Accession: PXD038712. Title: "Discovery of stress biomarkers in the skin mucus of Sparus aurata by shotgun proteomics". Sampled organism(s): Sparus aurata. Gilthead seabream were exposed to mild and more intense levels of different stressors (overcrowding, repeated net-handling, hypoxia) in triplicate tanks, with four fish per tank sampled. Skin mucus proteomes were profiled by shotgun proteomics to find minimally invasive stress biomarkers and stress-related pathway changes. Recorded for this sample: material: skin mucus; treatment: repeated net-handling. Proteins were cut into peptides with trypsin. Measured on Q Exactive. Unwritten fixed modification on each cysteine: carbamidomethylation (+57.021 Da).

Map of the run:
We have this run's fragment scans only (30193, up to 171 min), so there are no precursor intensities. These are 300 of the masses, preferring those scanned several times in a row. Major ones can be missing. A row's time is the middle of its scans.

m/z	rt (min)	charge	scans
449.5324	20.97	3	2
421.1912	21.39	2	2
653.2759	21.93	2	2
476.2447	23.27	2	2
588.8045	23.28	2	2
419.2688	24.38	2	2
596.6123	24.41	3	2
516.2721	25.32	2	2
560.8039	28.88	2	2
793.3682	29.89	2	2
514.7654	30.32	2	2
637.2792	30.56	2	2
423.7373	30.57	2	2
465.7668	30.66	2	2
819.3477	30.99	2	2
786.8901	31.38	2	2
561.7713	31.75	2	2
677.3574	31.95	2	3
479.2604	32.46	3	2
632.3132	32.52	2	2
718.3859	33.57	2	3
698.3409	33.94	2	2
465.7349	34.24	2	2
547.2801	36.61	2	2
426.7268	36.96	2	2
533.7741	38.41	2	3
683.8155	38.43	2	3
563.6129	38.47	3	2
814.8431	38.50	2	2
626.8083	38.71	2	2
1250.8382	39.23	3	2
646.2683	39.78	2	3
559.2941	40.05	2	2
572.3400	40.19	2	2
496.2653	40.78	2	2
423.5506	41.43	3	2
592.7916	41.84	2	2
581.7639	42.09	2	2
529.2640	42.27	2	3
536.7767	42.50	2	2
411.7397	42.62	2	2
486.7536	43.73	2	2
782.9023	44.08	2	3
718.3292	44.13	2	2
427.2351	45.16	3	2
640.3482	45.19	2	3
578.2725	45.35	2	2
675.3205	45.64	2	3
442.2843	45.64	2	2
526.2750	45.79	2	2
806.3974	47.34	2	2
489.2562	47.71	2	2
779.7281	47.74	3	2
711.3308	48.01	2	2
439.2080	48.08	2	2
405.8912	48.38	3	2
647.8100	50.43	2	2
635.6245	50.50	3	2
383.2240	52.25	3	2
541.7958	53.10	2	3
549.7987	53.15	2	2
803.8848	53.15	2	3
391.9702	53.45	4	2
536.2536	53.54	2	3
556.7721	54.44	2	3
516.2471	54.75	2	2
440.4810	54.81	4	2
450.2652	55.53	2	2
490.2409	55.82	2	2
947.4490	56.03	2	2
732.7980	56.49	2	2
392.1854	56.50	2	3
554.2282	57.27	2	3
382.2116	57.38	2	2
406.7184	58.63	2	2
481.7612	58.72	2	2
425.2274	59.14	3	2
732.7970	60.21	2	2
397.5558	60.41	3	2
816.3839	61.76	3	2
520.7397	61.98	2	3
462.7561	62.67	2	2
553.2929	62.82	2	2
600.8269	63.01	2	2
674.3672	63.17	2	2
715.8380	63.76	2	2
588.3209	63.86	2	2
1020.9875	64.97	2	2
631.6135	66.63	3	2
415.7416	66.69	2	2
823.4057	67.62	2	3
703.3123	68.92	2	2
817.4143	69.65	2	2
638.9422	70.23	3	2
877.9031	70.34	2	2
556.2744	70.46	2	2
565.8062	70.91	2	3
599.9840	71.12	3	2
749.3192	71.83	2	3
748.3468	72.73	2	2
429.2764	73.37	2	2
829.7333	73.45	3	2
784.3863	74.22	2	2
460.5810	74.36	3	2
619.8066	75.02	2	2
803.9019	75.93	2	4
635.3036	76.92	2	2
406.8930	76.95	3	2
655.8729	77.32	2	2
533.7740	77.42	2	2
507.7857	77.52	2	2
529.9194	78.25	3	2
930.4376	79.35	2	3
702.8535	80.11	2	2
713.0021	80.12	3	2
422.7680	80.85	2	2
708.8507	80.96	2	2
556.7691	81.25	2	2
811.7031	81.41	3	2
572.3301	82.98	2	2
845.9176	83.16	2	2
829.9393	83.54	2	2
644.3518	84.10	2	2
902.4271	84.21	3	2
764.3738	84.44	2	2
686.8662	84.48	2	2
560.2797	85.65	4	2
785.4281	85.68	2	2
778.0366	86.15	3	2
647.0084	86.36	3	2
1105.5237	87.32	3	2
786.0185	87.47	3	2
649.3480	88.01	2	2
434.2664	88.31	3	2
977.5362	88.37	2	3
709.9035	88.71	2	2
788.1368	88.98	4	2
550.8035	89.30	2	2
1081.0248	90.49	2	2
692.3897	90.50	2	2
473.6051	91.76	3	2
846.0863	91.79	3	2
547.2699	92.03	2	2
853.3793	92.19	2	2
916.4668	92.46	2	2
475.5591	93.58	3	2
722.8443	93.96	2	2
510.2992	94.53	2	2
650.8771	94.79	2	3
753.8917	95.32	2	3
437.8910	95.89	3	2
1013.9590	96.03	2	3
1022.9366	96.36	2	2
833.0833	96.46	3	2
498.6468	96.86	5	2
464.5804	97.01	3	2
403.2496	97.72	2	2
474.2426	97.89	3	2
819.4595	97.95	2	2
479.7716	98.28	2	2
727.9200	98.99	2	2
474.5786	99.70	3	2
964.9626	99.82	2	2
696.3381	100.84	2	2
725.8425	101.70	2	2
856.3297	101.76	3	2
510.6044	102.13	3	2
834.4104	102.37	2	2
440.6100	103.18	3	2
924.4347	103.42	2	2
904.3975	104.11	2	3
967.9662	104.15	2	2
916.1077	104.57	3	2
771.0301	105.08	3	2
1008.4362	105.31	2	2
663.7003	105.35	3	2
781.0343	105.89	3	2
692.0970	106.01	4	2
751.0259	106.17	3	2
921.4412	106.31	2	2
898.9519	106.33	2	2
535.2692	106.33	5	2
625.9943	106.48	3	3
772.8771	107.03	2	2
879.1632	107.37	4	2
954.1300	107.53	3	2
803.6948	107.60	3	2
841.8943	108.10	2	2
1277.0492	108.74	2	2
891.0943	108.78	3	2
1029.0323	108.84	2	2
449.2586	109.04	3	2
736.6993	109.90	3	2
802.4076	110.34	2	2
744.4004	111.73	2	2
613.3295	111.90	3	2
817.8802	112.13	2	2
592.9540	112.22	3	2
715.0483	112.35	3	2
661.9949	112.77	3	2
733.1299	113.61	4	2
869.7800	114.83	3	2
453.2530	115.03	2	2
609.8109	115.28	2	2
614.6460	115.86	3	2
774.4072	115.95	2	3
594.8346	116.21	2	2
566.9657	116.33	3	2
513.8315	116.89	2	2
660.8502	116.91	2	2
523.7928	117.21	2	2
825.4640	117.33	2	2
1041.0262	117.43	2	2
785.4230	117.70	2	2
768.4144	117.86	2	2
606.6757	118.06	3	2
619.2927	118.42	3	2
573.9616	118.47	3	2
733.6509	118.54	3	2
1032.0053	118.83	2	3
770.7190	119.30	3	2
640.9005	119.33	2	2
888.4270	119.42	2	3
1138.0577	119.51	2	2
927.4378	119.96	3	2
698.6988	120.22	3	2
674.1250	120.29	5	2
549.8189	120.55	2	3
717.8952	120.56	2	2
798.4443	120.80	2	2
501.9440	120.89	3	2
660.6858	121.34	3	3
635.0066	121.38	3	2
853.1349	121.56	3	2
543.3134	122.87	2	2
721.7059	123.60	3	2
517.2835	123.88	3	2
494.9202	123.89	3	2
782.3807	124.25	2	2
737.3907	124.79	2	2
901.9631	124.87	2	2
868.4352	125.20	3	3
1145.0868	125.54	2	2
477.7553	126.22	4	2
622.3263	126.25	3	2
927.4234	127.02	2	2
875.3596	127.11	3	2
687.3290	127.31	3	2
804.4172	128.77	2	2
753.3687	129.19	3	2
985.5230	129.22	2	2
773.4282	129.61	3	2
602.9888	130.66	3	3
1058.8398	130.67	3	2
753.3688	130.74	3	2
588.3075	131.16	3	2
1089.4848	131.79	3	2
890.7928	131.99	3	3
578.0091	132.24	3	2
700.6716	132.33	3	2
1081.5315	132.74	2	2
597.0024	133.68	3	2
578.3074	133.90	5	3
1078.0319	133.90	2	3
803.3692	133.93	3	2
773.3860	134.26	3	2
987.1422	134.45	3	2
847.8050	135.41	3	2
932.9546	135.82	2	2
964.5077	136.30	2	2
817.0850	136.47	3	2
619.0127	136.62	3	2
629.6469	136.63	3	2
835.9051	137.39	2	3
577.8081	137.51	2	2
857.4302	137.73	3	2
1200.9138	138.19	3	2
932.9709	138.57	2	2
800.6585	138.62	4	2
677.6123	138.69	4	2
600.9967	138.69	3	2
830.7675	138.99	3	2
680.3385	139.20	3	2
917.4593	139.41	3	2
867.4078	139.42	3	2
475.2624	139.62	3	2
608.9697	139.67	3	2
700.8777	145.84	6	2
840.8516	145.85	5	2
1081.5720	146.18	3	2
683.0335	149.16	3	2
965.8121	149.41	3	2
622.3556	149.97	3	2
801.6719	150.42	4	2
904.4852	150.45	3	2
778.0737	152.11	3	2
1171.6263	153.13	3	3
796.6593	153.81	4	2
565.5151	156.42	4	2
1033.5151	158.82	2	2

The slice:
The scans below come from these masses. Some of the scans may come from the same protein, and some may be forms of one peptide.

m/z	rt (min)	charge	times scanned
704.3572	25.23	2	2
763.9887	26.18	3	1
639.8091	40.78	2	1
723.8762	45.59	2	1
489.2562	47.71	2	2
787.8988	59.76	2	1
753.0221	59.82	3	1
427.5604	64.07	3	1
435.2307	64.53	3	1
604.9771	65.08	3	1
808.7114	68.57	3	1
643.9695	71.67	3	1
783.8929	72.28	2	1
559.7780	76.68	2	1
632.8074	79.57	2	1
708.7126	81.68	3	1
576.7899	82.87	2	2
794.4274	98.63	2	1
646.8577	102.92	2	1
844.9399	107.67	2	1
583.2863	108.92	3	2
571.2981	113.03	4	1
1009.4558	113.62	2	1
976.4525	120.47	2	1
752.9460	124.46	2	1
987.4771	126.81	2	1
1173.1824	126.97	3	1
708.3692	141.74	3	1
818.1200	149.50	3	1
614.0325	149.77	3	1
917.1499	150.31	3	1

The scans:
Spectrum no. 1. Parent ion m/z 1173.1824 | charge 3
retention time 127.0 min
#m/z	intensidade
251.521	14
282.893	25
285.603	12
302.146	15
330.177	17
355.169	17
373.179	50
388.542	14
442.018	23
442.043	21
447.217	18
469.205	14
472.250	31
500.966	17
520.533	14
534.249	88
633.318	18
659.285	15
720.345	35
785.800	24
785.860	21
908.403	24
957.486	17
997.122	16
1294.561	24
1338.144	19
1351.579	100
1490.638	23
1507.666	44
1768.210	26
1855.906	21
Best candidate: N[Deamidated]TRVSYASDGLDGM[Oxidation]AGSFYGVGGTNNGMSVSGNEK with an M+1 precursor (confidence 80%); else NTRVSYASDGLDGM[Oxidation]AGSFYGVGGTNNGMSVSGNEK with an M+2 precursor (confidence 10%)
A deamidated peptide is hard to tell from a heavier isotope of the unmodified one.
Protein: Keratin 97 (LOC115578798, A0A671TRP5) (or a close relative)
Fragment annotation (best match):
| m/z | ion |
|---|---|
| 355.169 | b3-H2O |
| 373.179 | b3 |
| 447.217 | y4 |
| 472.250 | b4 |
| 534.249 | y5 |
| 633.318 | y6 |
| 720.345 | y7 |
| 908.403 | y9 |
| 1294.561 | y13 |
| 1351.579 | y14 |
| 1490.638 | y16-NH3 |
| 1507.666 | y16 |

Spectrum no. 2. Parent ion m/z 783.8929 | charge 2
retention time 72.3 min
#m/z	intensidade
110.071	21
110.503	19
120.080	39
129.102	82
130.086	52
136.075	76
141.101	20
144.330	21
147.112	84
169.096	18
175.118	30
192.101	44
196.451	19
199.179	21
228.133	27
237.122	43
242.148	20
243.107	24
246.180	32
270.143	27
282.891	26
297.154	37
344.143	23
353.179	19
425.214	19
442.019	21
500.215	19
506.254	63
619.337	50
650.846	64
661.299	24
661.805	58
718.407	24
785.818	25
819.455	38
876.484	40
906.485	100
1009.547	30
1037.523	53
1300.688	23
Best candidate: SSLNQMSTVLGSGSAK (confidence 90%)
Protein: Msx2-interacting protein (SPEN, A0A671YPP0)
Fragment annotation:
| m/z | ion |
|---|---|
| 129.102 | y1-H2O |
| 130.086 | y1-NH3 |
| 147.112 | y1 |
| 270.143 | b3-H2O |
| 506.254 | y6 |
| 619.337 | y7 |
| 661.299 | b6 |
| 718.407 | y8 |
| 819.455 | y9 |
| 906.485 | y10 |
| 1037.523 | y11 |

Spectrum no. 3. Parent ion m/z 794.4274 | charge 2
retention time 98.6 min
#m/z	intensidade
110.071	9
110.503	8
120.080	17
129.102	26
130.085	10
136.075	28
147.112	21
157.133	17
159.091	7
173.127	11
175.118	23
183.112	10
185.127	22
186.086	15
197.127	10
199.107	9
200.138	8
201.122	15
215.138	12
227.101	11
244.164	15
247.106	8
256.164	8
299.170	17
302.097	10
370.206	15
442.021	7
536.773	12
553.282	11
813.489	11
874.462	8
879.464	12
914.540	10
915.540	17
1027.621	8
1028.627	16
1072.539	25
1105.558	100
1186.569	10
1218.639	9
Best candidate: ALANLPEYTQALQR (confidence 90%)
Protein: Serine--tRNA ligase, mitochondrial (SARS2, A0A671UJA7)
Fragment annotation:
| m/z | ion |
|---|---|
| 136.075 | imm. Y |
| 157.133 | a2 |
| 175.118 | y1 |
| 185.127 | b2 |
| 256.164 | b3 |
| 299.170 | int LAN |
| 370.206 | b4 |
| 553.282 | y9 2+ |
| 879.464 | y7 |
| 1105.558 | y9 |
| 1218.639 | y10 |

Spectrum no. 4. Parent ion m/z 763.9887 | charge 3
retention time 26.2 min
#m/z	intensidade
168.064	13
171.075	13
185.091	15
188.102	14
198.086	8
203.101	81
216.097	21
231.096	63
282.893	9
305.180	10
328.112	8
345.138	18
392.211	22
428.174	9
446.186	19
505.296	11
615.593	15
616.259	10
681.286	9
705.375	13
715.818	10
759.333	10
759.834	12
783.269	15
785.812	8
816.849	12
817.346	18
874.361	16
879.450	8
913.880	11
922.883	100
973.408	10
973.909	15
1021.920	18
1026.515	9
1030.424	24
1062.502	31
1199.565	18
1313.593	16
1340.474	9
Best candidate: TENTPDDSCAHGANDAELSSAK (confidence 99%)
Protein: Beta/gamma crystallin 'Greek key' domain-containing protein (A0A671WJC7)
Fragment annotation:
| m/z | ion |
|---|---|
| 188.102 | int NT-CO |
| 198.086 | int NT-H2O |
| 203.101 | a2 |
| 216.097 | int NT |
| 231.096 | b2 |
| 305.180 | y3 |
| 328.112 | b3-NH3 |
| 345.138 | b3 |
| 392.211 | y4 |
| 428.174 | b4-H2O |
| 446.186 | b4 |
| 505.296 | y5 |
| 705.375 | y7 |
| 715.818 | y14 2+ |
| 759.333 | y15 2+ |
| 759.834 | y15 2+ isotope |
| 816.849 | y16 2+ |
| 817.346 | y16 2+ isotope |
| 874.361 | y17 2+ |
| 913.880 | y18-H2O 2+ |
| 922.883 | y18 2+ |
| 973.408 | y19 2+ |
| 973.909 | y19 2+ isotope |
| 1021.920 | y20-NH3 2+ |
| 1030.424 | y20 2+ |
| 1062.502 | y11 |
| 1199.565 | y12 |

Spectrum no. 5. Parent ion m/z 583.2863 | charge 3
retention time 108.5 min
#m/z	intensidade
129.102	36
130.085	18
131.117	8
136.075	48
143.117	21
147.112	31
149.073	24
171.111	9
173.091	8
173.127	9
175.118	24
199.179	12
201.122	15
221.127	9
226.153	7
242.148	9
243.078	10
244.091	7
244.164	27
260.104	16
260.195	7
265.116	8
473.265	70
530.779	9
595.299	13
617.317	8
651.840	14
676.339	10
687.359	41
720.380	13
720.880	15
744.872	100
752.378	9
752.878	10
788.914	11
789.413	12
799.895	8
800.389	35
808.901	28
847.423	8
Best candidate: MQDALEDLREIQMR (confidence 99%)
Protein: Uncharacterized protein (A0A671Y9Q5)
Fragment annotation:
| m/z | ion |
|---|---|
| 175.118 | y1 |
| 242.148 | int IQ |
| 243.078 | b2-NH3 |
| 244.091 | int QD |
| 260.104 | b2 |
| 473.265 | y7 2+ |
| 530.779 | y8 2+ |
| 595.299 | y9 2+ |
| 651.840 | y10 2+ |
| 676.339 | y5 |
| 687.359 | y11 2+ |
| 744.872 | y12 2+ |
| 799.895 | y13-H2O 2+ |
| 800.389 | y13-NH3 2+ |
| 808.901 | y13 2+ |

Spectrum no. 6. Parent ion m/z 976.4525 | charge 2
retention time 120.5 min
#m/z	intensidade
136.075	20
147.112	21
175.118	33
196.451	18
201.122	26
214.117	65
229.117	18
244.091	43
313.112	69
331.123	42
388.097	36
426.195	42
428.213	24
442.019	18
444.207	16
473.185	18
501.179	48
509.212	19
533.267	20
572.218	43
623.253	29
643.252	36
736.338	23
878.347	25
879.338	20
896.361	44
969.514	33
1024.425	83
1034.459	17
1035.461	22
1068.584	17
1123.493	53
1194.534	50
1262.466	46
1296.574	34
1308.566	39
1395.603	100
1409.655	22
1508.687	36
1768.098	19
Best candidate: DQSLLSNAVQCLNSCSR (confidence 99%)
Protein: Ubiquitin protein ligase E3 component n-recognin 4 (UBR4, A0A671TLH6)
Fragment annotation:
| m/z | ion |
|---|---|
| 175.118 | y1 |
| 201.122 | int SL |
| 244.091 | b2 |
| 313.112 | b3-H2O |
| 331.123 | b3 |
| 426.195 | b4-H2O |
| 444.207 | b4 |
| 509.212 | y4 |
| 623.253 | y5 |
| 736.338 | y6 |
| 879.338 | y7-NH3 |
| 896.361 | y7 |
| 1024.425 | y8 |
| 1123.493 | y9 |
| 1194.534 | y10 |
| 1308.566 | y11 |
| 1395.603 | y12 |
| 1508.687 | y13 |

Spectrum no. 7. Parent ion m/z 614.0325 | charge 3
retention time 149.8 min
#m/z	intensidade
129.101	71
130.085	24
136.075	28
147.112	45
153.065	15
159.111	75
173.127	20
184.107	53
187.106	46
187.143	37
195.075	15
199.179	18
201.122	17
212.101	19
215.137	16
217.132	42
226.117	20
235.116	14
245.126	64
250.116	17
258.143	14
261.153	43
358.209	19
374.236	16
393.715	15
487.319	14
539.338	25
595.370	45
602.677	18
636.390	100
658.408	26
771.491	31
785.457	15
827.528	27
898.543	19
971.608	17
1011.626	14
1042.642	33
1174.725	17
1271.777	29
Best candidate: NPPFLPPHLLQVLLNK (confidence 99%)
Protein: Protein kinase, AMP-activated, beta 1 non-catalytic subunit, b (PRKAB1, A0A671U447)
Fragment annotation:
| m/z | ion |
|---|---|
| 129.101 | y1-H2O |
| 130.085 | y1-NH3 |
| 147.112 | y1 |
| 184.107 | a2 |
| 195.075 | b2-NH3 |
| 212.101 | b2 |
| 261.153 | y2 |
| 358.209 | int PFL |
| 374.236 | y3 |
| 487.319 | y4 |
| 539.338 | y9 2+ |
| 636.390 | y11 2+ |
| 827.528 | y7 |
| 1174.725 | y10 |
| 1271.777 | y11 |

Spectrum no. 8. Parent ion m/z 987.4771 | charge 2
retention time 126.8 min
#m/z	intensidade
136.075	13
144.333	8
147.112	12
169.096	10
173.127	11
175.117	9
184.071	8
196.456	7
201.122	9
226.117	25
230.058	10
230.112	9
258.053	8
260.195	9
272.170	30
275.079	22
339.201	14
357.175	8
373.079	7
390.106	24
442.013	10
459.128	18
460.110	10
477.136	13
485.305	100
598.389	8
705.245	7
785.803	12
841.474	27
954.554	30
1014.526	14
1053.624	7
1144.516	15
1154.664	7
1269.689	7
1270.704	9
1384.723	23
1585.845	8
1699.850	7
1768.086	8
Best candidate: CNDSLDDTVIENLPQIK (confidence 99%)
Protein: Uncharacterized protein (A0A671Y9Q5)
Fragment annotation:
| m/z | ion |
|---|---|
| 147.112 | y1 |
| 173.127 | int SL-CO |
| 201.122 | int SL |
| 226.117 | int PQ |
| 258.053 | b2-NH3 |
| 260.195 | y2 |
| 275.079 | b2 |
| 339.201 | int LPQ |
| 357.175 | int IEN |
| 373.079 | b3-NH3 |
| 390.106 | b3 |
| 459.128 | b4-H2O |
| 460.110 | b4-NH3 |
| 477.136 | b4 |
| 485.305 | y4 |
| 598.389 | y5 |
| 705.245 | b6 |
| 841.474 | y7 |
| 954.554 | y8 |
| 1053.624 | y9 |
| 1154.664 | y10 |
| 1269.689 | y11 |
| 1384.723 | y12 |
| 1699.850 | y15 |

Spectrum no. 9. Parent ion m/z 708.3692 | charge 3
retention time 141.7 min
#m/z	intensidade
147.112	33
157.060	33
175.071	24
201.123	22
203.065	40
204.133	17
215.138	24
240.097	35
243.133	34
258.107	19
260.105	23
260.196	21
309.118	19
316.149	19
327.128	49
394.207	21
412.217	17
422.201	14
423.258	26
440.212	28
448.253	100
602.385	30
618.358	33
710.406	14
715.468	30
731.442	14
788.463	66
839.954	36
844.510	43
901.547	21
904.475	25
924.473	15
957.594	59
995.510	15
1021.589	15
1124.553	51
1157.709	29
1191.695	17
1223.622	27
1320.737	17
Best candidate: SDLEMQVEGLKEELVYLK (confidence 99%)
Protein: Keratin 97 (LOC115578798, A0A671TRP5) (or a close relative)
Fragment annotation:
| m/z | ion |
|---|---|
| 147.112 | y1 |
| 175.071 | a2 |
| 203.065 | b2 |
| 260.196 | y2 |
| 316.149 | b3 |
| 423.258 | y3 |
| 710.406 | y12 2+ |
| 839.954 | y14 2+ |
| 904.475 | y15 2+ |
| 1021.589 | y8 |
| 1191.695 | y10 |
| 1320.737 | y11 |
Likely co-fragmented peptide: KLPNDINEAEVIGLGLPFGK/3 at m/z 708.73, with y2 204.133, y4 448.253, y6 618.358, y7 731.442, y8 788.463, y9 901.547, b8 924.473, b9 995.510, b10 1124.553, b11 1223.622

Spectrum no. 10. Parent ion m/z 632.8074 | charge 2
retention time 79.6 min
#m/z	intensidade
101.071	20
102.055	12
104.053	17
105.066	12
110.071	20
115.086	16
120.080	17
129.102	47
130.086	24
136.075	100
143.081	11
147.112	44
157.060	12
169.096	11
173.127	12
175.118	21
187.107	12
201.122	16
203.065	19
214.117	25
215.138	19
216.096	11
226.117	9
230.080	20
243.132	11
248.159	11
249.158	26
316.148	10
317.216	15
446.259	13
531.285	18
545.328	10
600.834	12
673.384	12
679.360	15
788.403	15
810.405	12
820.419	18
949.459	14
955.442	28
Compared with scan 9, the neutral mass is about 858.49 Da lighter. Recurring here: that scan's b2, b3 and y1.
Best candidate: SDLEM[Oxidation]QVEGLK (confidence 99%)
Protein: Keratin 97 (LOC115578798, A0A671TRP5) (or a close relative)
Fragment annotation:
| m/z | ion |
|---|---|
| 101.071 | imm. Q |
| 102.055 | imm. E |
| 104.053 | imm. M |
| 129.102 | y1-H2O |
| 130.086 | y1-NH3 |
| 147.112 | y1 |
| 203.065 | b2 |
| 316.148 | b3 |
| 317.216 | y3 |
| 446.259 | y4 |
| 545.328 | y5 |
| 673.384 | y6 |
| 820.419 | y7 |
| 949.459 | y8 |

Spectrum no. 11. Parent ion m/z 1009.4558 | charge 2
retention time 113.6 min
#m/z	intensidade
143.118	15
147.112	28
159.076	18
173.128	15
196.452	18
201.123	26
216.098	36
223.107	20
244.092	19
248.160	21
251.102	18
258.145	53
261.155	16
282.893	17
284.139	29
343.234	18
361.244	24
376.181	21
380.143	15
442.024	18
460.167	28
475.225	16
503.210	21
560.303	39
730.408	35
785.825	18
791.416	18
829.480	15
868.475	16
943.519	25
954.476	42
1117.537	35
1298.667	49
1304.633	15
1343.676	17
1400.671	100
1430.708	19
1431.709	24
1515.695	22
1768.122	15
Best candidate: GTTNEDPWYYSDEVLTK (confidence 99%)
Protein: Uncharacterized protein (A0A671Y9Q5)
Fragment annotation:
| m/z | ion |
|---|---|
| 147.112 | y1 |
| 159.076 | b2 |
| 248.160 | y2 |
| 343.234 | y3-H2O |
| 361.244 | y3 |
| 460.167 | int TNED |
| 503.210 | b5 |
| 791.416 | y7 |
| 954.476 | y8 |
| 1117.537 | y9 |
| 1400.671 | y11 |
| 1515.695 | y12 |
Likely co-fragmented peptide: SLGLSESGEDVNVGILADGGK/2 at m/z 1009.01, with b2 201.123, b3 258.145, y3 261.155, y4 376.181, y6 560.303, y8 730.408, y9 829.480, y10 943.519, y14 1343.676, y15 1430.708

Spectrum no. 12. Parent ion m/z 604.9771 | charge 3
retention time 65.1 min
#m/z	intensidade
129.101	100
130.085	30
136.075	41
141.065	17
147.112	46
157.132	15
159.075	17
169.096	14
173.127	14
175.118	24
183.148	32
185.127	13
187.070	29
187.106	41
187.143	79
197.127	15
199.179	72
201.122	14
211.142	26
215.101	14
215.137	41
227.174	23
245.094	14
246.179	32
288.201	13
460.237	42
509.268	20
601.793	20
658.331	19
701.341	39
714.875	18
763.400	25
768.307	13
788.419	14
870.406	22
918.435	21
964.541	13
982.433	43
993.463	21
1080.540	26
Best candidate: ADTPLLNCVKPDQDVK (confidence 99%)
Protein: Ephrin-B2a (EFNB2, A0A671XSN4)
Fragment annotation:
| m/z | ion |
|---|---|
| 129.101 | y1-H2O |
| 130.085 | y1-NH3 |
| 147.112 | y1 |
| 159.075 | a2 |
| 187.070 | b2 |
| 246.179 | y2 |
| 509.268 | y13 3+ |
| 601.793 | y10 2+ |
| 658.331 | y11 2+ |
| 701.341 | y6 |
| 714.875 | y12 2+ |
| 763.400 | y13 2+ |

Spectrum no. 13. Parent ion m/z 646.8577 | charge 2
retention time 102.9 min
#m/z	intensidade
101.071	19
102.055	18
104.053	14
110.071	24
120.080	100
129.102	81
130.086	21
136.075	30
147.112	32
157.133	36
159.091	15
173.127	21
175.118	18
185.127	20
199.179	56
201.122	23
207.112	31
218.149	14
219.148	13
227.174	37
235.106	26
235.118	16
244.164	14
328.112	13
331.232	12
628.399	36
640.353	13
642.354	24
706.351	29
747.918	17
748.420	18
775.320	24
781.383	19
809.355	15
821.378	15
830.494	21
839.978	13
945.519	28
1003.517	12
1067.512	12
Best candidate: FSIDTTPSILAK (confidence 99%)
Protein: Beta/gamma crystallin 'Greek key' domain-containing protein (A0A671WJC7)
Fragment annotation:
| m/z | ion |
|---|---|
| 120.080 | imm. F |
| 129.102 | y1-H2O |
| 130.086 | y1-NH3 |
| 147.112 | y1 |
| 201.122 | y2-NH3 |
| 207.112 | a2 |
| 218.149 | y2 |
| 235.106 | b2 |
| 331.232 | y3 |
| 628.399 | y6 |
| 830.494 | y8 |
| 945.519 | y9 |

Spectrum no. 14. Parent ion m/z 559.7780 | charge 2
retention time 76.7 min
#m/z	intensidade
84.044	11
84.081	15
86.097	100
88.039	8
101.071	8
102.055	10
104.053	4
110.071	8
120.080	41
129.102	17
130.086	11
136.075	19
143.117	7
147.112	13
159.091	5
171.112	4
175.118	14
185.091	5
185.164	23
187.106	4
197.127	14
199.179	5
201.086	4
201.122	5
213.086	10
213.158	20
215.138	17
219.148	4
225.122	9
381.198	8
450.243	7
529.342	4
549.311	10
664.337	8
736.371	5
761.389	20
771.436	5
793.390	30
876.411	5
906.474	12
Best candidate: ELDPDVFQR (confidence 99%)
Protein: Ubiquitin protein ligase E3 component n-recognin 4 (UBR4, A0A671TLH6)
Fragment annotation:
| m/z | ion |
|---|---|
| 84.044 | imm. E-H2O |
| 86.097 | imm. L/I |
| 88.039 | imm. D |
| 101.071 | imm. Q |
| 102.055 | a1 |
| 120.080 | imm. F |
| 175.118 | y1 |
| 185.091 | int DP-CO |
| 213.086 | int DP |
| 215.138 | a2 |
| 225.122 | b2-H2O |
| 381.198 | y6 2+ |
| 450.243 | y3 |
| 549.311 | y4 |
| 664.337 | y5 |
| 761.389 | y6 |
| 876.411 | y7 |

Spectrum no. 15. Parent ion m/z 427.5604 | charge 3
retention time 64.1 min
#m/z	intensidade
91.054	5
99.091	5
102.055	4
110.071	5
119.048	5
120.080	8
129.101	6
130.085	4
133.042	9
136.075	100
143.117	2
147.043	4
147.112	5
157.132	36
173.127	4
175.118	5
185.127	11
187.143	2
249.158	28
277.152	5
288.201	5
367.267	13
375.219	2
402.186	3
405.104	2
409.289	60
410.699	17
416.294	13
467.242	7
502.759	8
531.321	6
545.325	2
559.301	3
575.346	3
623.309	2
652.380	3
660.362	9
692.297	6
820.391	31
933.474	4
Best candidate: YLAICEDLRK (confidence 99%)
Protein: Keratin 97 (LOC115578798, A0A671TRP5) (or a close relative)
Fragment annotation:
| m/z | ion |
|---|---|
| 102.055 | imm. E |
| 129.101 | y1-H2O |
| 130.085 | y1-NH3 |
| 133.042 | imm. C(cam) |
| 136.075 | imm. Y |
| 147.112 | y1 |
| 157.132 | int LA-CO |
| 185.127 | int LA |
| 249.158 | a2 |
| 277.152 | b2 |
| 402.186 | y6-NH3 2+ |
| 405.104 | int CED |
| 410.699 | y6 2+ |
| 416.294 | y3 |
| 467.242 | y7 2+ |
| 502.759 | y8 2+ |
| 531.321 | y4 |
| 559.301 | y9 2+ |
| 660.362 | y5 |
| 820.391 | y6 |
| 933.474 | y7 |

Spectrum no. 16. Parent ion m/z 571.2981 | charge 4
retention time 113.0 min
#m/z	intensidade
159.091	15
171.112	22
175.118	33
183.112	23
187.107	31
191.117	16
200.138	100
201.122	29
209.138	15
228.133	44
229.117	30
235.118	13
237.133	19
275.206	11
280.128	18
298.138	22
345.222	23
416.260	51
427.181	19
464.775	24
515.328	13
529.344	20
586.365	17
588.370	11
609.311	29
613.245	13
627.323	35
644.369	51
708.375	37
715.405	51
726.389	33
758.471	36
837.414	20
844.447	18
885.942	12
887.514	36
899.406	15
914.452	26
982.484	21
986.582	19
Best candidate: NINLGPSGNPHAKPTDFDFLK (confidence 90%)
Protein: Serine/threonine-protein kinase Sgk1 (SGK3, A0A671YLF5)
Fragment annotation:
| m/z | ion |
|---|---|
| 200.138 | a2 |
| 228.133 | b2 |
| 837.414 | y15 2+ |
| 885.942 | y16 2+ |
| 914.452 | y17 2+ |
| 982.484 | y8 |

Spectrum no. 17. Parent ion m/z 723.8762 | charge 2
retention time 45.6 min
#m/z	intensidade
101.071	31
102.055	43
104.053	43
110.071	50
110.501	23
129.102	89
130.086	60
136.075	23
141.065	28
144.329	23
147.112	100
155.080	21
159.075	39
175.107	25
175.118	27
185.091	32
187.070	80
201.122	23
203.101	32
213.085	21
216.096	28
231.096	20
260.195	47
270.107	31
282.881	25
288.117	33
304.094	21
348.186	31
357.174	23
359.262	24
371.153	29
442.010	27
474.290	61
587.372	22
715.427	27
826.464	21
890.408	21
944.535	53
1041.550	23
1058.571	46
Best candidate: GETTNTQQIDVIK (confidence 99%)
Protein: Uncharacterized protein (A0A671Y9Q5)
Fragment annotation:
| m/z | ion |
|---|---|
| 101.071 | imm. Q |
| 102.055 | imm. E |
| 129.102 | y1-H2O |
| 130.086 | y1-NH3 |
| 147.112 | y1 |
| 159.075 | a2 |
| 175.107 | int TT-CO |
| 185.091 | int TT-H2O |
| 187.070 | b2 |
| 203.101 | int TT |
| 213.085 | int ET-H2O |
| 216.096 | int TN |
| 231.096 | int ET |
| 260.195 | y2 |
| 270.107 | b3-H2O |
| 288.117 | b3 |
| 357.174 | int QID |
| 359.262 | y3 |
| 371.153 | b4-H2O |
| 474.290 | y4 |
| 587.372 | y5 |
| 715.427 | y6 |
| 826.464 | y7-NH3 |
| 944.535 | y8 |
| 1041.550 | y9-NH3 |
| 1058.571 | y9 |

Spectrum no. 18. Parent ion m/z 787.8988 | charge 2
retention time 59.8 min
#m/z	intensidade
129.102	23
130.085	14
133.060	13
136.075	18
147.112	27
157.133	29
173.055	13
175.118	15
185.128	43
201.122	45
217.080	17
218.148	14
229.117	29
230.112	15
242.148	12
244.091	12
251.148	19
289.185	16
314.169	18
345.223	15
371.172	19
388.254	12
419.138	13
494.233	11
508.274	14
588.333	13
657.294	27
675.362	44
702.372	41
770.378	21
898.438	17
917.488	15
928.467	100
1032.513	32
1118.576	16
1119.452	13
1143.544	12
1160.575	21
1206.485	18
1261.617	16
Best candidate: LAETQDEISAEVAAK (confidence 99%)
Protein: a variant or close relative of LUC7-like (S. cerevisiae) (LUC7L, A0A671WAA6)
Fragment annotation:
| m/z | ion |
|---|---|
| 129.102 | y1-H2O |
| 130.085 | y1-NH3 |
| 147.112 | y1 |
| 157.133 | a2 |
| 185.128 | b2 |
| 201.122 | y2-NH3 |
| 218.148 | y2 |
| 229.117 | int EV |
| 230.112 | int TQ |
| 242.148 | int VAA |
| 244.091 | int QD |
| 289.185 | y3 |
| 314.169 | b3 |
| 388.254 | y4 |
| 588.333 | y6 |
| 675.362 | y7 |
| 917.488 | y9 |
| 1032.513 | y10 |
| 1143.544 | y11-NH3 |
| 1160.575 | y11 |
| 1261.617 | y12 |
Likely co-fragmented peptide: CPLSGACYCPTYK/2 at m/z 788.83, with b3 371.172, y4 508.274, y9 1119.452, y10 1206.485

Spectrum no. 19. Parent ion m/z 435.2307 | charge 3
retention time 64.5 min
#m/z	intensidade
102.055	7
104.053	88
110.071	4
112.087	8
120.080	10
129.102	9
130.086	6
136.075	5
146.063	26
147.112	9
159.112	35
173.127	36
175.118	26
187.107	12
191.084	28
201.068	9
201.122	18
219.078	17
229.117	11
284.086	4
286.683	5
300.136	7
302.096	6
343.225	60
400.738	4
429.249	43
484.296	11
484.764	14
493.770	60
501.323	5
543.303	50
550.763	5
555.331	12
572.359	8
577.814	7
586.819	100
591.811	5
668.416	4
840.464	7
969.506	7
Best candidate: MSVEGDIAGLRR (confidence 99%)
Protein: Keratin 97 (LOC115578798, A0A671TRP5) (or a close relative)
Fragment annotation:
| m/z | ion |
|---|---|
| 102.055 | imm. E |
| 104.053 | imm. M |
| 112.087 | imm. R-NH3 |
| 159.112 | int SV-CO |
| 175.118 | y1 |
| 187.107 | int SV |
| 191.084 | a2 |
| 201.068 | b2-H2O |
| 201.122 | int VE-CO |
| 219.078 | b2 |
| 229.117 | int VE |
| 284.086 | int EGD-H2O |
| 286.683 | y5 2+ |
| 300.136 | b3-H2O |
| 302.096 | int EGD |
| 343.225 | y6 2+ |
| 400.738 | y7 2+ |
| 429.249 | y8 2+ |
| 484.296 | y4-NH3 |
| 484.764 | y9-H2O 2+ |
| 493.770 | y9 2+ |
| 501.323 | y4 |
| 543.303 | y10 2+ |
| 555.331 | y5-NH3 |
| 572.359 | y5 |
| 577.814 | y11-H2O 2+ |
| 586.819 | y11 2+ |
| 668.416 | y6-NH3 |
| 840.464 | y8-NH3 |
| 969.506 | y9-NH3 |

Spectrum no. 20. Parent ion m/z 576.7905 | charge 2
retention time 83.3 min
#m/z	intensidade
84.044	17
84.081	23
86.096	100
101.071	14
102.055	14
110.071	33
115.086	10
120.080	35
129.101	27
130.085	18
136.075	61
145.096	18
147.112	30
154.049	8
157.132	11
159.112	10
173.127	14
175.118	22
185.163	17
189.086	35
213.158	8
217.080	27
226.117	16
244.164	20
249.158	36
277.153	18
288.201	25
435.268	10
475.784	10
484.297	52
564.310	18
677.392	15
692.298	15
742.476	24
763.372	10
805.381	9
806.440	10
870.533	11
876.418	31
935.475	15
Against scan 15, this peptide measures about 128.09 Da lighter. Recurring here: that scan's b2. Shifted by that mass: that scan's y3 to 288.201 (y2 here), y6 to 692.298 (y5 here), y7 to 805.381 (y6 here).
Best candidate: YLAICEDLR (confidence 99%)
Protein: Keratin 97 (LOC115578798, A0A671TRP5) (or a close relative)
Fragment annotation:
| m/z | ion |
|---|---|
| 84.044 | imm. E-H2O |
| 86.096 | imm. L/I |
| 102.055 | imm. E |
| 136.075 | imm. Y |
| 175.118 | y1 |
| 249.158 | a2 |
| 277.153 | b2 |
| 288.201 | y2 |
| 692.298 | y5 |
| 805.381 | y6 |
| 876.418 | y7 |

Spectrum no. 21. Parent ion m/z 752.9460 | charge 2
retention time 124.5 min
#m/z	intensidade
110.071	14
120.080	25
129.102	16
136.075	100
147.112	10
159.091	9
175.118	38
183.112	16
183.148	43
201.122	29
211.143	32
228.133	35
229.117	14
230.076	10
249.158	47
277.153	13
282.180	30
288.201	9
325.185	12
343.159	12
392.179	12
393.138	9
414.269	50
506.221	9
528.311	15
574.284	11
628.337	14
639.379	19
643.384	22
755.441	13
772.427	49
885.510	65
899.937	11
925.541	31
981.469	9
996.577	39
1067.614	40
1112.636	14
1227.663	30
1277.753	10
Best candidate: LNPLAAGLNLNPGLK (confidence 99%)
Protein: Serine and arginine rich splicing factor 11 (SRSF11, A0A671Z3N8)
Fragment annotation:
| m/z | ion |
|---|---|
| 129.102 | y1-H2O |
| 147.112 | y1 |
| 228.133 | b2 |
| 282.180 | int PLA |
| 325.185 | b3 |
| 414.269 | y4 |
| 528.311 | y5 |
| 639.379 | y13 2+ |
| 755.441 | y7 |
| 925.541 | y9 |
| 996.577 | y10 |
| 1067.614 | y11 |
| 1277.753 | y13 |

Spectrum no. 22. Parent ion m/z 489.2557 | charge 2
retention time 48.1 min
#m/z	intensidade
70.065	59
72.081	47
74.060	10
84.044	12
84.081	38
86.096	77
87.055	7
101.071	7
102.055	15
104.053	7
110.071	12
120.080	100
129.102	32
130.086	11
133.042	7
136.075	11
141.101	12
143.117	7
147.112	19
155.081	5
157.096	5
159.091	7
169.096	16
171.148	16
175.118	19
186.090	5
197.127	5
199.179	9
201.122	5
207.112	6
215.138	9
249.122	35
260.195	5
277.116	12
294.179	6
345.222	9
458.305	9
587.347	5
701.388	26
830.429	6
Best candidate: FENELAVR (confidence 99%)
Protein: Keratin 97 (LOC115578798, A0A671TRP5) (or a close relative)
Fragment annotation:
| m/z | ion |
|---|---|
| 72.081 | imm. V |
| 84.044 | imm. E-H2O |
| 86.096 | imm. L/I |
| 87.055 | imm. N |
| 102.055 | imm. E |
| 120.080 | imm. F |
| 175.118 | y1 |
| 249.122 | a2 |
| 277.116 | b2 |
| 294.179 | y5 2+ |
| 345.222 | y3 |
| 458.305 | y4 |
| 587.347 | y5 |
| 701.388 | y6 |
| 830.429 | y7 |

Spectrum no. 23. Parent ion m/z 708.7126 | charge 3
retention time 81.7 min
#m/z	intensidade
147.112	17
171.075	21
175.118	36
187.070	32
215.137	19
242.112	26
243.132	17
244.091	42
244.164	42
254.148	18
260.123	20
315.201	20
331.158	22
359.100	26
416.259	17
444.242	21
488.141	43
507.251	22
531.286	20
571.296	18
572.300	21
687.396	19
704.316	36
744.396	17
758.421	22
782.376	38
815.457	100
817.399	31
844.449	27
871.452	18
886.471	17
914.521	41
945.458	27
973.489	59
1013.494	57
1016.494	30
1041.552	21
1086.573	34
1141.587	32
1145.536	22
Best candidate: TKVDPIEVTPSAQNIDIQR (confidence 90%)
Protein: Complement component 8, gamma polypeptide (c8g, A0A671WBF8)
Fragment annotation:
| m/z | ion |
|---|---|
| 175.118 | y1 |
| 416.259 | y3 |
| 444.242 | b4 |
| 531.286 | y4 |
| 571.296 | y10 2+ |
| 758.421 | y6 |
| 886.471 | y7 |
| 1141.587 | y10 |
Likely co-fragmented peptide: ASLEAQIAEAEER/2 at m/z 708.85, with y6 704.316, y7 817.399, y8 945.458, y9 1016.494, y10 1145.536

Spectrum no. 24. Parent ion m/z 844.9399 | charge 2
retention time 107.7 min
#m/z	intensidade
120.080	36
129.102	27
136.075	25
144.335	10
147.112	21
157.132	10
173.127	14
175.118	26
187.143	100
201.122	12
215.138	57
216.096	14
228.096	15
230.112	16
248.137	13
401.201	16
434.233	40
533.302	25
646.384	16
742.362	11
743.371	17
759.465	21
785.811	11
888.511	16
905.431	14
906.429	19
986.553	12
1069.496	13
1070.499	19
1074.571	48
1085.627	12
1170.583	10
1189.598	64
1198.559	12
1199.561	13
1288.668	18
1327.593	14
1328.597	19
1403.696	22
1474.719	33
Best candidate: TIADVDGEELLVGTTR (confidence 99%)
Protein: EMAP like 3 (EML3, A0A671X4D2)
Fragment annotation:
| m/z | ion |
|---|---|
| 175.118 | y1 |
| 187.143 | a2 |
| 215.138 | b2 |
| 401.201 | b4 |
| 434.233 | y4 |
| 533.302 | y5 |
| 646.384 | y6 |
| 759.465 | y7 |
| 888.511 | y8 |
| 1074.571 | y10 |
| 1189.598 | y11 |
| 1288.668 | y12 |
| 1403.696 | y13 |
| 1474.719 | y14 |

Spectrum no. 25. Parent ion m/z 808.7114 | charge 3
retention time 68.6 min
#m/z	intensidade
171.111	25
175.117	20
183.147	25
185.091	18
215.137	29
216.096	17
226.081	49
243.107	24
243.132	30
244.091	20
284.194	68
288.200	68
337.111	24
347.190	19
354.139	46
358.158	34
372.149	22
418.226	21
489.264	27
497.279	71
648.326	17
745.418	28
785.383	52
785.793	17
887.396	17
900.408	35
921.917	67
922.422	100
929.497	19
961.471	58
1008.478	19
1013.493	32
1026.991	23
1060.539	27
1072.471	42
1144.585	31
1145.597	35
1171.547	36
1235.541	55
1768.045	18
Best candidate: ENQPLPSDSENTVIDHGTSDLR (confidence 90%)
Protein: Msx2-interacting protein (SPEN, A0A671YPP0)
Fragment annotation:
| m/z | ion |
|---|---|
| 175.117 | y1 |
| 216.096 | a2 |
| 226.081 | b2-H2O |
| 244.091 | b2 |
| 288.200 | y2 |
| 354.139 | b3-H2O |
| 372.149 | b3 |
| 648.326 | y6 |
| 785.383 | y7 |
| 900.408 | y8 |
| 921.917 | y17 2+ |
| 922.422 | y17 2+ isotope |
| 1013.493 | y9 |
| 1026.991 | y19 2+ |
Likely co-fragmented peptide: IEDLSQQAQLAAAEK/2 at m/z 807.92, with b2 243.132, y3 347.190, b3 358.158, y4 418.226, y5 489.264, y9 929.497, y11 1144.585

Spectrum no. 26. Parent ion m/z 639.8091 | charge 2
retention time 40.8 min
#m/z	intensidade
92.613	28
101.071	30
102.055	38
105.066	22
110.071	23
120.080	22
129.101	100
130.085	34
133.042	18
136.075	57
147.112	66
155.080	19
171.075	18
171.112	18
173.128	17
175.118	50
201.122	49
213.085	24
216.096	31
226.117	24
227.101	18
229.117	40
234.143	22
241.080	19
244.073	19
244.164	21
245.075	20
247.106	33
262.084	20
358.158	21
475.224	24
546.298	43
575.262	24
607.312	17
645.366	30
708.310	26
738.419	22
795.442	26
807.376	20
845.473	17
Best candidate: EVTPEAM[Oxidation]QMVK (confidence 65%); else EVTPEAMQM[Oxidation]VK (confidence 25%)
The doubt is over which residue is modified.
Protein: PurE domain-containing protein (PAICS, A0A671TYT7)
Fragment annotation (best match):
| m/z | ion |
|---|---|
| 101.071 | imm. Q |
| 102.055 | a1 |
| 129.101 | y1-H2O |
| 130.085 | y1-NH3 |
| 147.112 | y1 |
| 201.122 | a2 |
| 229.117 | b2 |
| 475.224 | y8 2+ |

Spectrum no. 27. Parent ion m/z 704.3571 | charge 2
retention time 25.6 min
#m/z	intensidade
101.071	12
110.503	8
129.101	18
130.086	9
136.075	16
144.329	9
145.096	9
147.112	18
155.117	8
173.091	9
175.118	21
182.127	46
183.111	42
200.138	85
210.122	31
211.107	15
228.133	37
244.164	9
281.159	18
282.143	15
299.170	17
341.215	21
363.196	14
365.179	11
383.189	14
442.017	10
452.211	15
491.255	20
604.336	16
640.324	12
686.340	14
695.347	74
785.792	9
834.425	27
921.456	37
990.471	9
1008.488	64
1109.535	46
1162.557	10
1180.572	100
Best candidate: QVATSSETLQTSR (confidence 99%)
Protein: Keratin 97 (LOC115578798, A0A671TRP5) (or a close relative)
Fragment annotation:
| m/z | ion |
|---|---|
| 101.071 | a1 |
| 145.096 | int AT-CO |
| 173.091 | int AT |
| 175.118 | y1 |
| 200.138 | a2 |
| 210.122 | b2-H2O |
| 211.107 | b2-NH3 |
| 228.133 | b2 |
| 281.159 | b3-H2O |
| 282.143 | b3-NH3 |
| 299.170 | b3 |
| 363.196 | y3 |
| 383.189 | b4-NH3 |
| 491.255 | y4 |
| 604.336 | y5 |
| 640.324 | y12 2+ |
| 695.347 | p-H2O 2+ |
| 834.425 | y7 |
| 921.456 | y8 |
| 990.471 | y9-H2O |
| 1008.488 | y9 |
| 1109.535 | y10 |
| 1162.557 | y11-H2O |
| 1180.572 | y11 |

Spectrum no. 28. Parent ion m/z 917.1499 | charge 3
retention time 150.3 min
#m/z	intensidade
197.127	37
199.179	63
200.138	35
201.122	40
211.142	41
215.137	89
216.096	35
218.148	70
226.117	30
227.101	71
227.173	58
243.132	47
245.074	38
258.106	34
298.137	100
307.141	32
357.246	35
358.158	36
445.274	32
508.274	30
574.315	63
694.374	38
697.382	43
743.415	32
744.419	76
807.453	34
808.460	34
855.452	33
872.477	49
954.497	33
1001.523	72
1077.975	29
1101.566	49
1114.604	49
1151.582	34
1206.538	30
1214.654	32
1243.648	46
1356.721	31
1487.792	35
Best candidate: ELPEAPISVISQELELEQAVENIAK (confidence 90%)
Protein: Msx2-interacting protein (SPEN, A0A671YPP0)
Fragment annotation:
| m/z | ion |
|---|---|
| 200.138 | y2-H2O |
| 201.122 | y2-NH3 |
| 215.137 | a2 |
| 218.148 | y2 |
| 243.132 | b2 |
| 298.137 | int PEA |
| 445.274 | y4 |
| 508.274 | int PEAPI |
| 574.315 | y5 |
| 744.419 | y7 |
| 855.452 | y8-NH3 |
| 872.477 | y8 |
| 1001.523 | y9 |
| 1114.604 | y10 |
| 1243.648 | y11 |
| 1356.721 | y12 |

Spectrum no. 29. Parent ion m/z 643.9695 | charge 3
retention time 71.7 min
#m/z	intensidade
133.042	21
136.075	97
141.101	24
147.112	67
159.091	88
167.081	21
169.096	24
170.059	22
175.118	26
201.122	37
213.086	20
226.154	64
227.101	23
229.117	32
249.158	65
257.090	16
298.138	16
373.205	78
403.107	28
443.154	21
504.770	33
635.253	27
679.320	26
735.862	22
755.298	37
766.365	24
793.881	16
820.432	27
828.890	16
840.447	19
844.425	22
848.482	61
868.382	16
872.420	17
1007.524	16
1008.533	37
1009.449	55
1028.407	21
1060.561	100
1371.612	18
Best candidate: WSADLAPERECEIPEK (confidence 90%)
Protein: EMAP like 3 (EML3, A0A671X4D2)
Fragment annotation:
| m/z | ion |
|---|---|
| 133.042 | imm. C(cam) |
| 147.112 | y1 |
| 159.091 | imm. W |
| 298.138 | int APE |
| 373.205 | y3 |
| 679.320 | y11 2+ |
| 735.862 | y12 2+ |
| 828.890 | y14 2+ |

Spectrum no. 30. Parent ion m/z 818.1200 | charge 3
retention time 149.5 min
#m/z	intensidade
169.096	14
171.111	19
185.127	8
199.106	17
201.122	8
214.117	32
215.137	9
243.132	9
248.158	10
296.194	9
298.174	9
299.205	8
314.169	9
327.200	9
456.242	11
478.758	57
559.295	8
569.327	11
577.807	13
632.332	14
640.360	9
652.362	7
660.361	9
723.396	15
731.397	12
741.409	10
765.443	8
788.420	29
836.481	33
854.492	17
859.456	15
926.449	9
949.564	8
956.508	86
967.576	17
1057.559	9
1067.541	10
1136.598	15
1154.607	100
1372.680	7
Best candidate: AAALELATLLLSMPTPAGVQQQTK (confidence 99%)
Protein: Ubiquitin protein ligase E3 component n-recognin 4 (UBR4, A0A671TLH6)
Fragment annotation:
| m/z | ion |
|---|---|
| 169.096 | int PA |
| 171.111 | int PT-CO |
| 185.127 | int AL |
| 199.106 | int PT |
| 201.122 | int LS |
| 214.117 | b3 |
| 215.137 | int TL |
| 243.132 | int LE |
| 248.158 | y2 |
| 299.205 | a4 |
| 314.169 | int ALE |
| 327.200 | b4 |
| 456.242 | b5 |
| 478.758 | y9 2+ |
| 569.327 | b6 |
| 577.807 | y11 2+ |
| 632.332 | y5 |
| 640.360 | b7 |
| 723.396 | b8-H2O |
| 731.397 | y6 |
| 741.409 | b8 |
| 788.420 | y7 |
| 836.481 | b9-H2O |
| 854.492 | b9 |
| 859.456 | y8 |
| 949.564 | b10-H2O |
| 956.508 | y9 |
| 967.576 | b10 |
| 1057.559 | y10 |
| 1136.598 | y11-H2O |
| 1154.607 | y11 |
| 1372.680 | y13 |

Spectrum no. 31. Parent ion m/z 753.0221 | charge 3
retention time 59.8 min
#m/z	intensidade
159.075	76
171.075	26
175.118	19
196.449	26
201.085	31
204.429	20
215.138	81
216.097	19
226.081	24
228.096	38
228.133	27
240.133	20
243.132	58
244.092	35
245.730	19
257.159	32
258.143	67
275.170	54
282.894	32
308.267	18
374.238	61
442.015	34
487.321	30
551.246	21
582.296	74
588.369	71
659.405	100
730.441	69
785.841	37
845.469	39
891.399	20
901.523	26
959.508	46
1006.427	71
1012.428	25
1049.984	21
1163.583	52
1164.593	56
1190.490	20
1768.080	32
Best candidate: SASTGTKEEDYENDAATIVQK (confidence 99%)
Protein: Ubiquitin protein ligase E3 component n-recognin 4 (UBR4, A0A671TLH6)
Fragment annotation:
| m/z | ion |
|---|---|
| 159.075 | b2 |
| 215.138 | int TI |
| 216.097 | int EN-CO |
| 226.081 | int EN-H2O |
| 228.096 | b3-H2O |
| 228.133 | int VQ |
| 244.092 | int EN |
| 257.159 | y2-H2O |
| 258.143 | y2-NH3 |
| 275.170 | y2 |
| 374.238 | y3 |
| 487.321 | y4 |
| 588.369 | y5 |
| 659.405 | y6 |
| 730.441 | y7 |
| 845.469 | y8 |
| 891.399 | b9 |
| 959.508 | y9 |
| 1006.427 | b10 |
| 1049.984 | y19 2+ |

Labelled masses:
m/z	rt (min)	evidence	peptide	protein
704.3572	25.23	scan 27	QVATSSETLQTSR	Keratin 97 (A0A671TRP5) (or a close relative)
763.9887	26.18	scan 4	TENTPDDSCAHGANDAELSSAK	Beta/gamma crystallin 'Greek key' domain-containing protein (A0A671WJC7)
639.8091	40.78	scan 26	EVTPEAM[Oxidation]QMVK (site uncertain)	PAICS
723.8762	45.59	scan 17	GETTNTQQIDVIK	Uncharacterized protein (A0A671Y9Q5)
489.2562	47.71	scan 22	FENELAVR	Keratin 97 (A0A671TRP5) (or a close relative)
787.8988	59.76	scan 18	LAETQDEISAEVAAK	a variant or close relative of LUC7L
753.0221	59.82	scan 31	SASTGTKEEDYENDAATIVQK	UBR4
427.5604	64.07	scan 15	YLAICEDLRK	Keratin 97 (A0A671TRP5) (or a close relative)
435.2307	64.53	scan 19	MSVEGDIAGLRR	Keratin 97 (A0A671TRP5) (or a close relative)
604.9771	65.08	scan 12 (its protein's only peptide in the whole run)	ADTPLLNCVKPDQDVK	EFNB2 (rests on one peptide)
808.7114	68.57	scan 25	ENQPLPSDSENTVIDHGTSDLR	SPEN
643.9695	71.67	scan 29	WSADLAPERECEIPEK	EML3
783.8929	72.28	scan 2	SSLNQMSTVLGSGSAK	SPEN
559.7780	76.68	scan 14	ELDPDVFQR	UBR4
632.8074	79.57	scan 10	SDLEM[Oxidation]QVEGLK	Keratin 97 (A0A671TRP5) (or a close relative)
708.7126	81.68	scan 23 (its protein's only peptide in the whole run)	TKVDPIEVTPSAQNIDIQR	c8g (rests on one peptide)
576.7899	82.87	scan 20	YLAICEDLR	Keratin 97 (A0A671TRP5) (or a close relative)
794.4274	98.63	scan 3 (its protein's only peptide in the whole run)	ALANLPEYTQALQR	SARS2 (rests on one peptide)
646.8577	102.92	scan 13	FSIDTTPSILAK	Beta/gamma crystallin 'Greek key' domain-containing protein (A0A671WJC7)
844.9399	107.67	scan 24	TIADVDGEELLVGTTR	EML3
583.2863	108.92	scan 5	MQDALEDLREIQMR	Uncharacterized protein (A0A671Y9Q5)
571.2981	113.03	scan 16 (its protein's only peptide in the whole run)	NINLGPSGNPHAKPTDFDFLK	SGK3 (rests on one peptide)
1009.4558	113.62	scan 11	GTTNEDPWYYSDEVLTK	Uncharacterized protein (A0A671Y9Q5)
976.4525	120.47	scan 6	DQSLLSNAVQCLNSCSR	UBR4
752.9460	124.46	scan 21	LNPLAAGLNLNPGLK	SRSF11
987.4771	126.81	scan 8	CNDSLDDTVIENLPQIK	Uncharacterized protein (A0A671Y9Q5)
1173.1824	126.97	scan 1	N[Deamidated]TRVSYASDGLDGM[Oxidation]AGSFYGVGGTNNGMSVSGNEK with an M+1 precursor (uncertain)	Keratin 97 (A0A671TRP5) (or a close relative)
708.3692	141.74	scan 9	SDLEMQVEGLKEELVYLK	Keratin 97 (A0A671TRP5) (or a close relative)
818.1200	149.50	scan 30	AAALELATLLLSMPTPAGVQQQTK	UBR4
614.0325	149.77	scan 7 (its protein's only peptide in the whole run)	NPPFLPPHLLQVLLNK	PRKAB1 (rests on one peptide)
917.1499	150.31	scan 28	ELPEAPISVISQELELEQAVENIAK	SPEN

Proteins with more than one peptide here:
- Scans 1, 9, 10, 15, 19, 20, 22 and 27: 8 peptides of Keratin 97 (LOC115578798, A0A671TRP5). These scans cover residues 35-69, 117-126, 156-175, 185-202 and 269-281 of its 430 residues.
- Scans 2, 25 and 28: 3 peptides of Msx2-interacting protein (SPEN, A0A671YPP0). These scans cover residues 1919-1934, 2102-2126 and 2391-2412 of its 3260 residues.
- Scans 4 and 13: 2 peptides of Beta/gamma crystallin 'Greek key' domain-containing protein (A0A671WJC7). These scans cover residues 498-519 and 829-840 of its 1578 residues.
- Scans 5, 8, 11 and 17: 4 peptides of Uncharacterized protein (A0A671Y9Q5). These scans cover residues 156-168, 307-337 and 463-479 of its 555 residues.
- Scans 6, 14, 30 and 31: 4 peptides of Ubiquitin protein ligase E3 component n-recognin 4 (UBR4, A0A671TLH6). These scans cover residues 340-360, 2473-2496, 2514-2530 and 2534-2542 of its 5093 residues.
- Scans 24 and 29: 2 peptides of EMAP like 3 (EML3, A0A671X4D2). These scans cover residues 645-660 and 666-681 of its 1003 residues.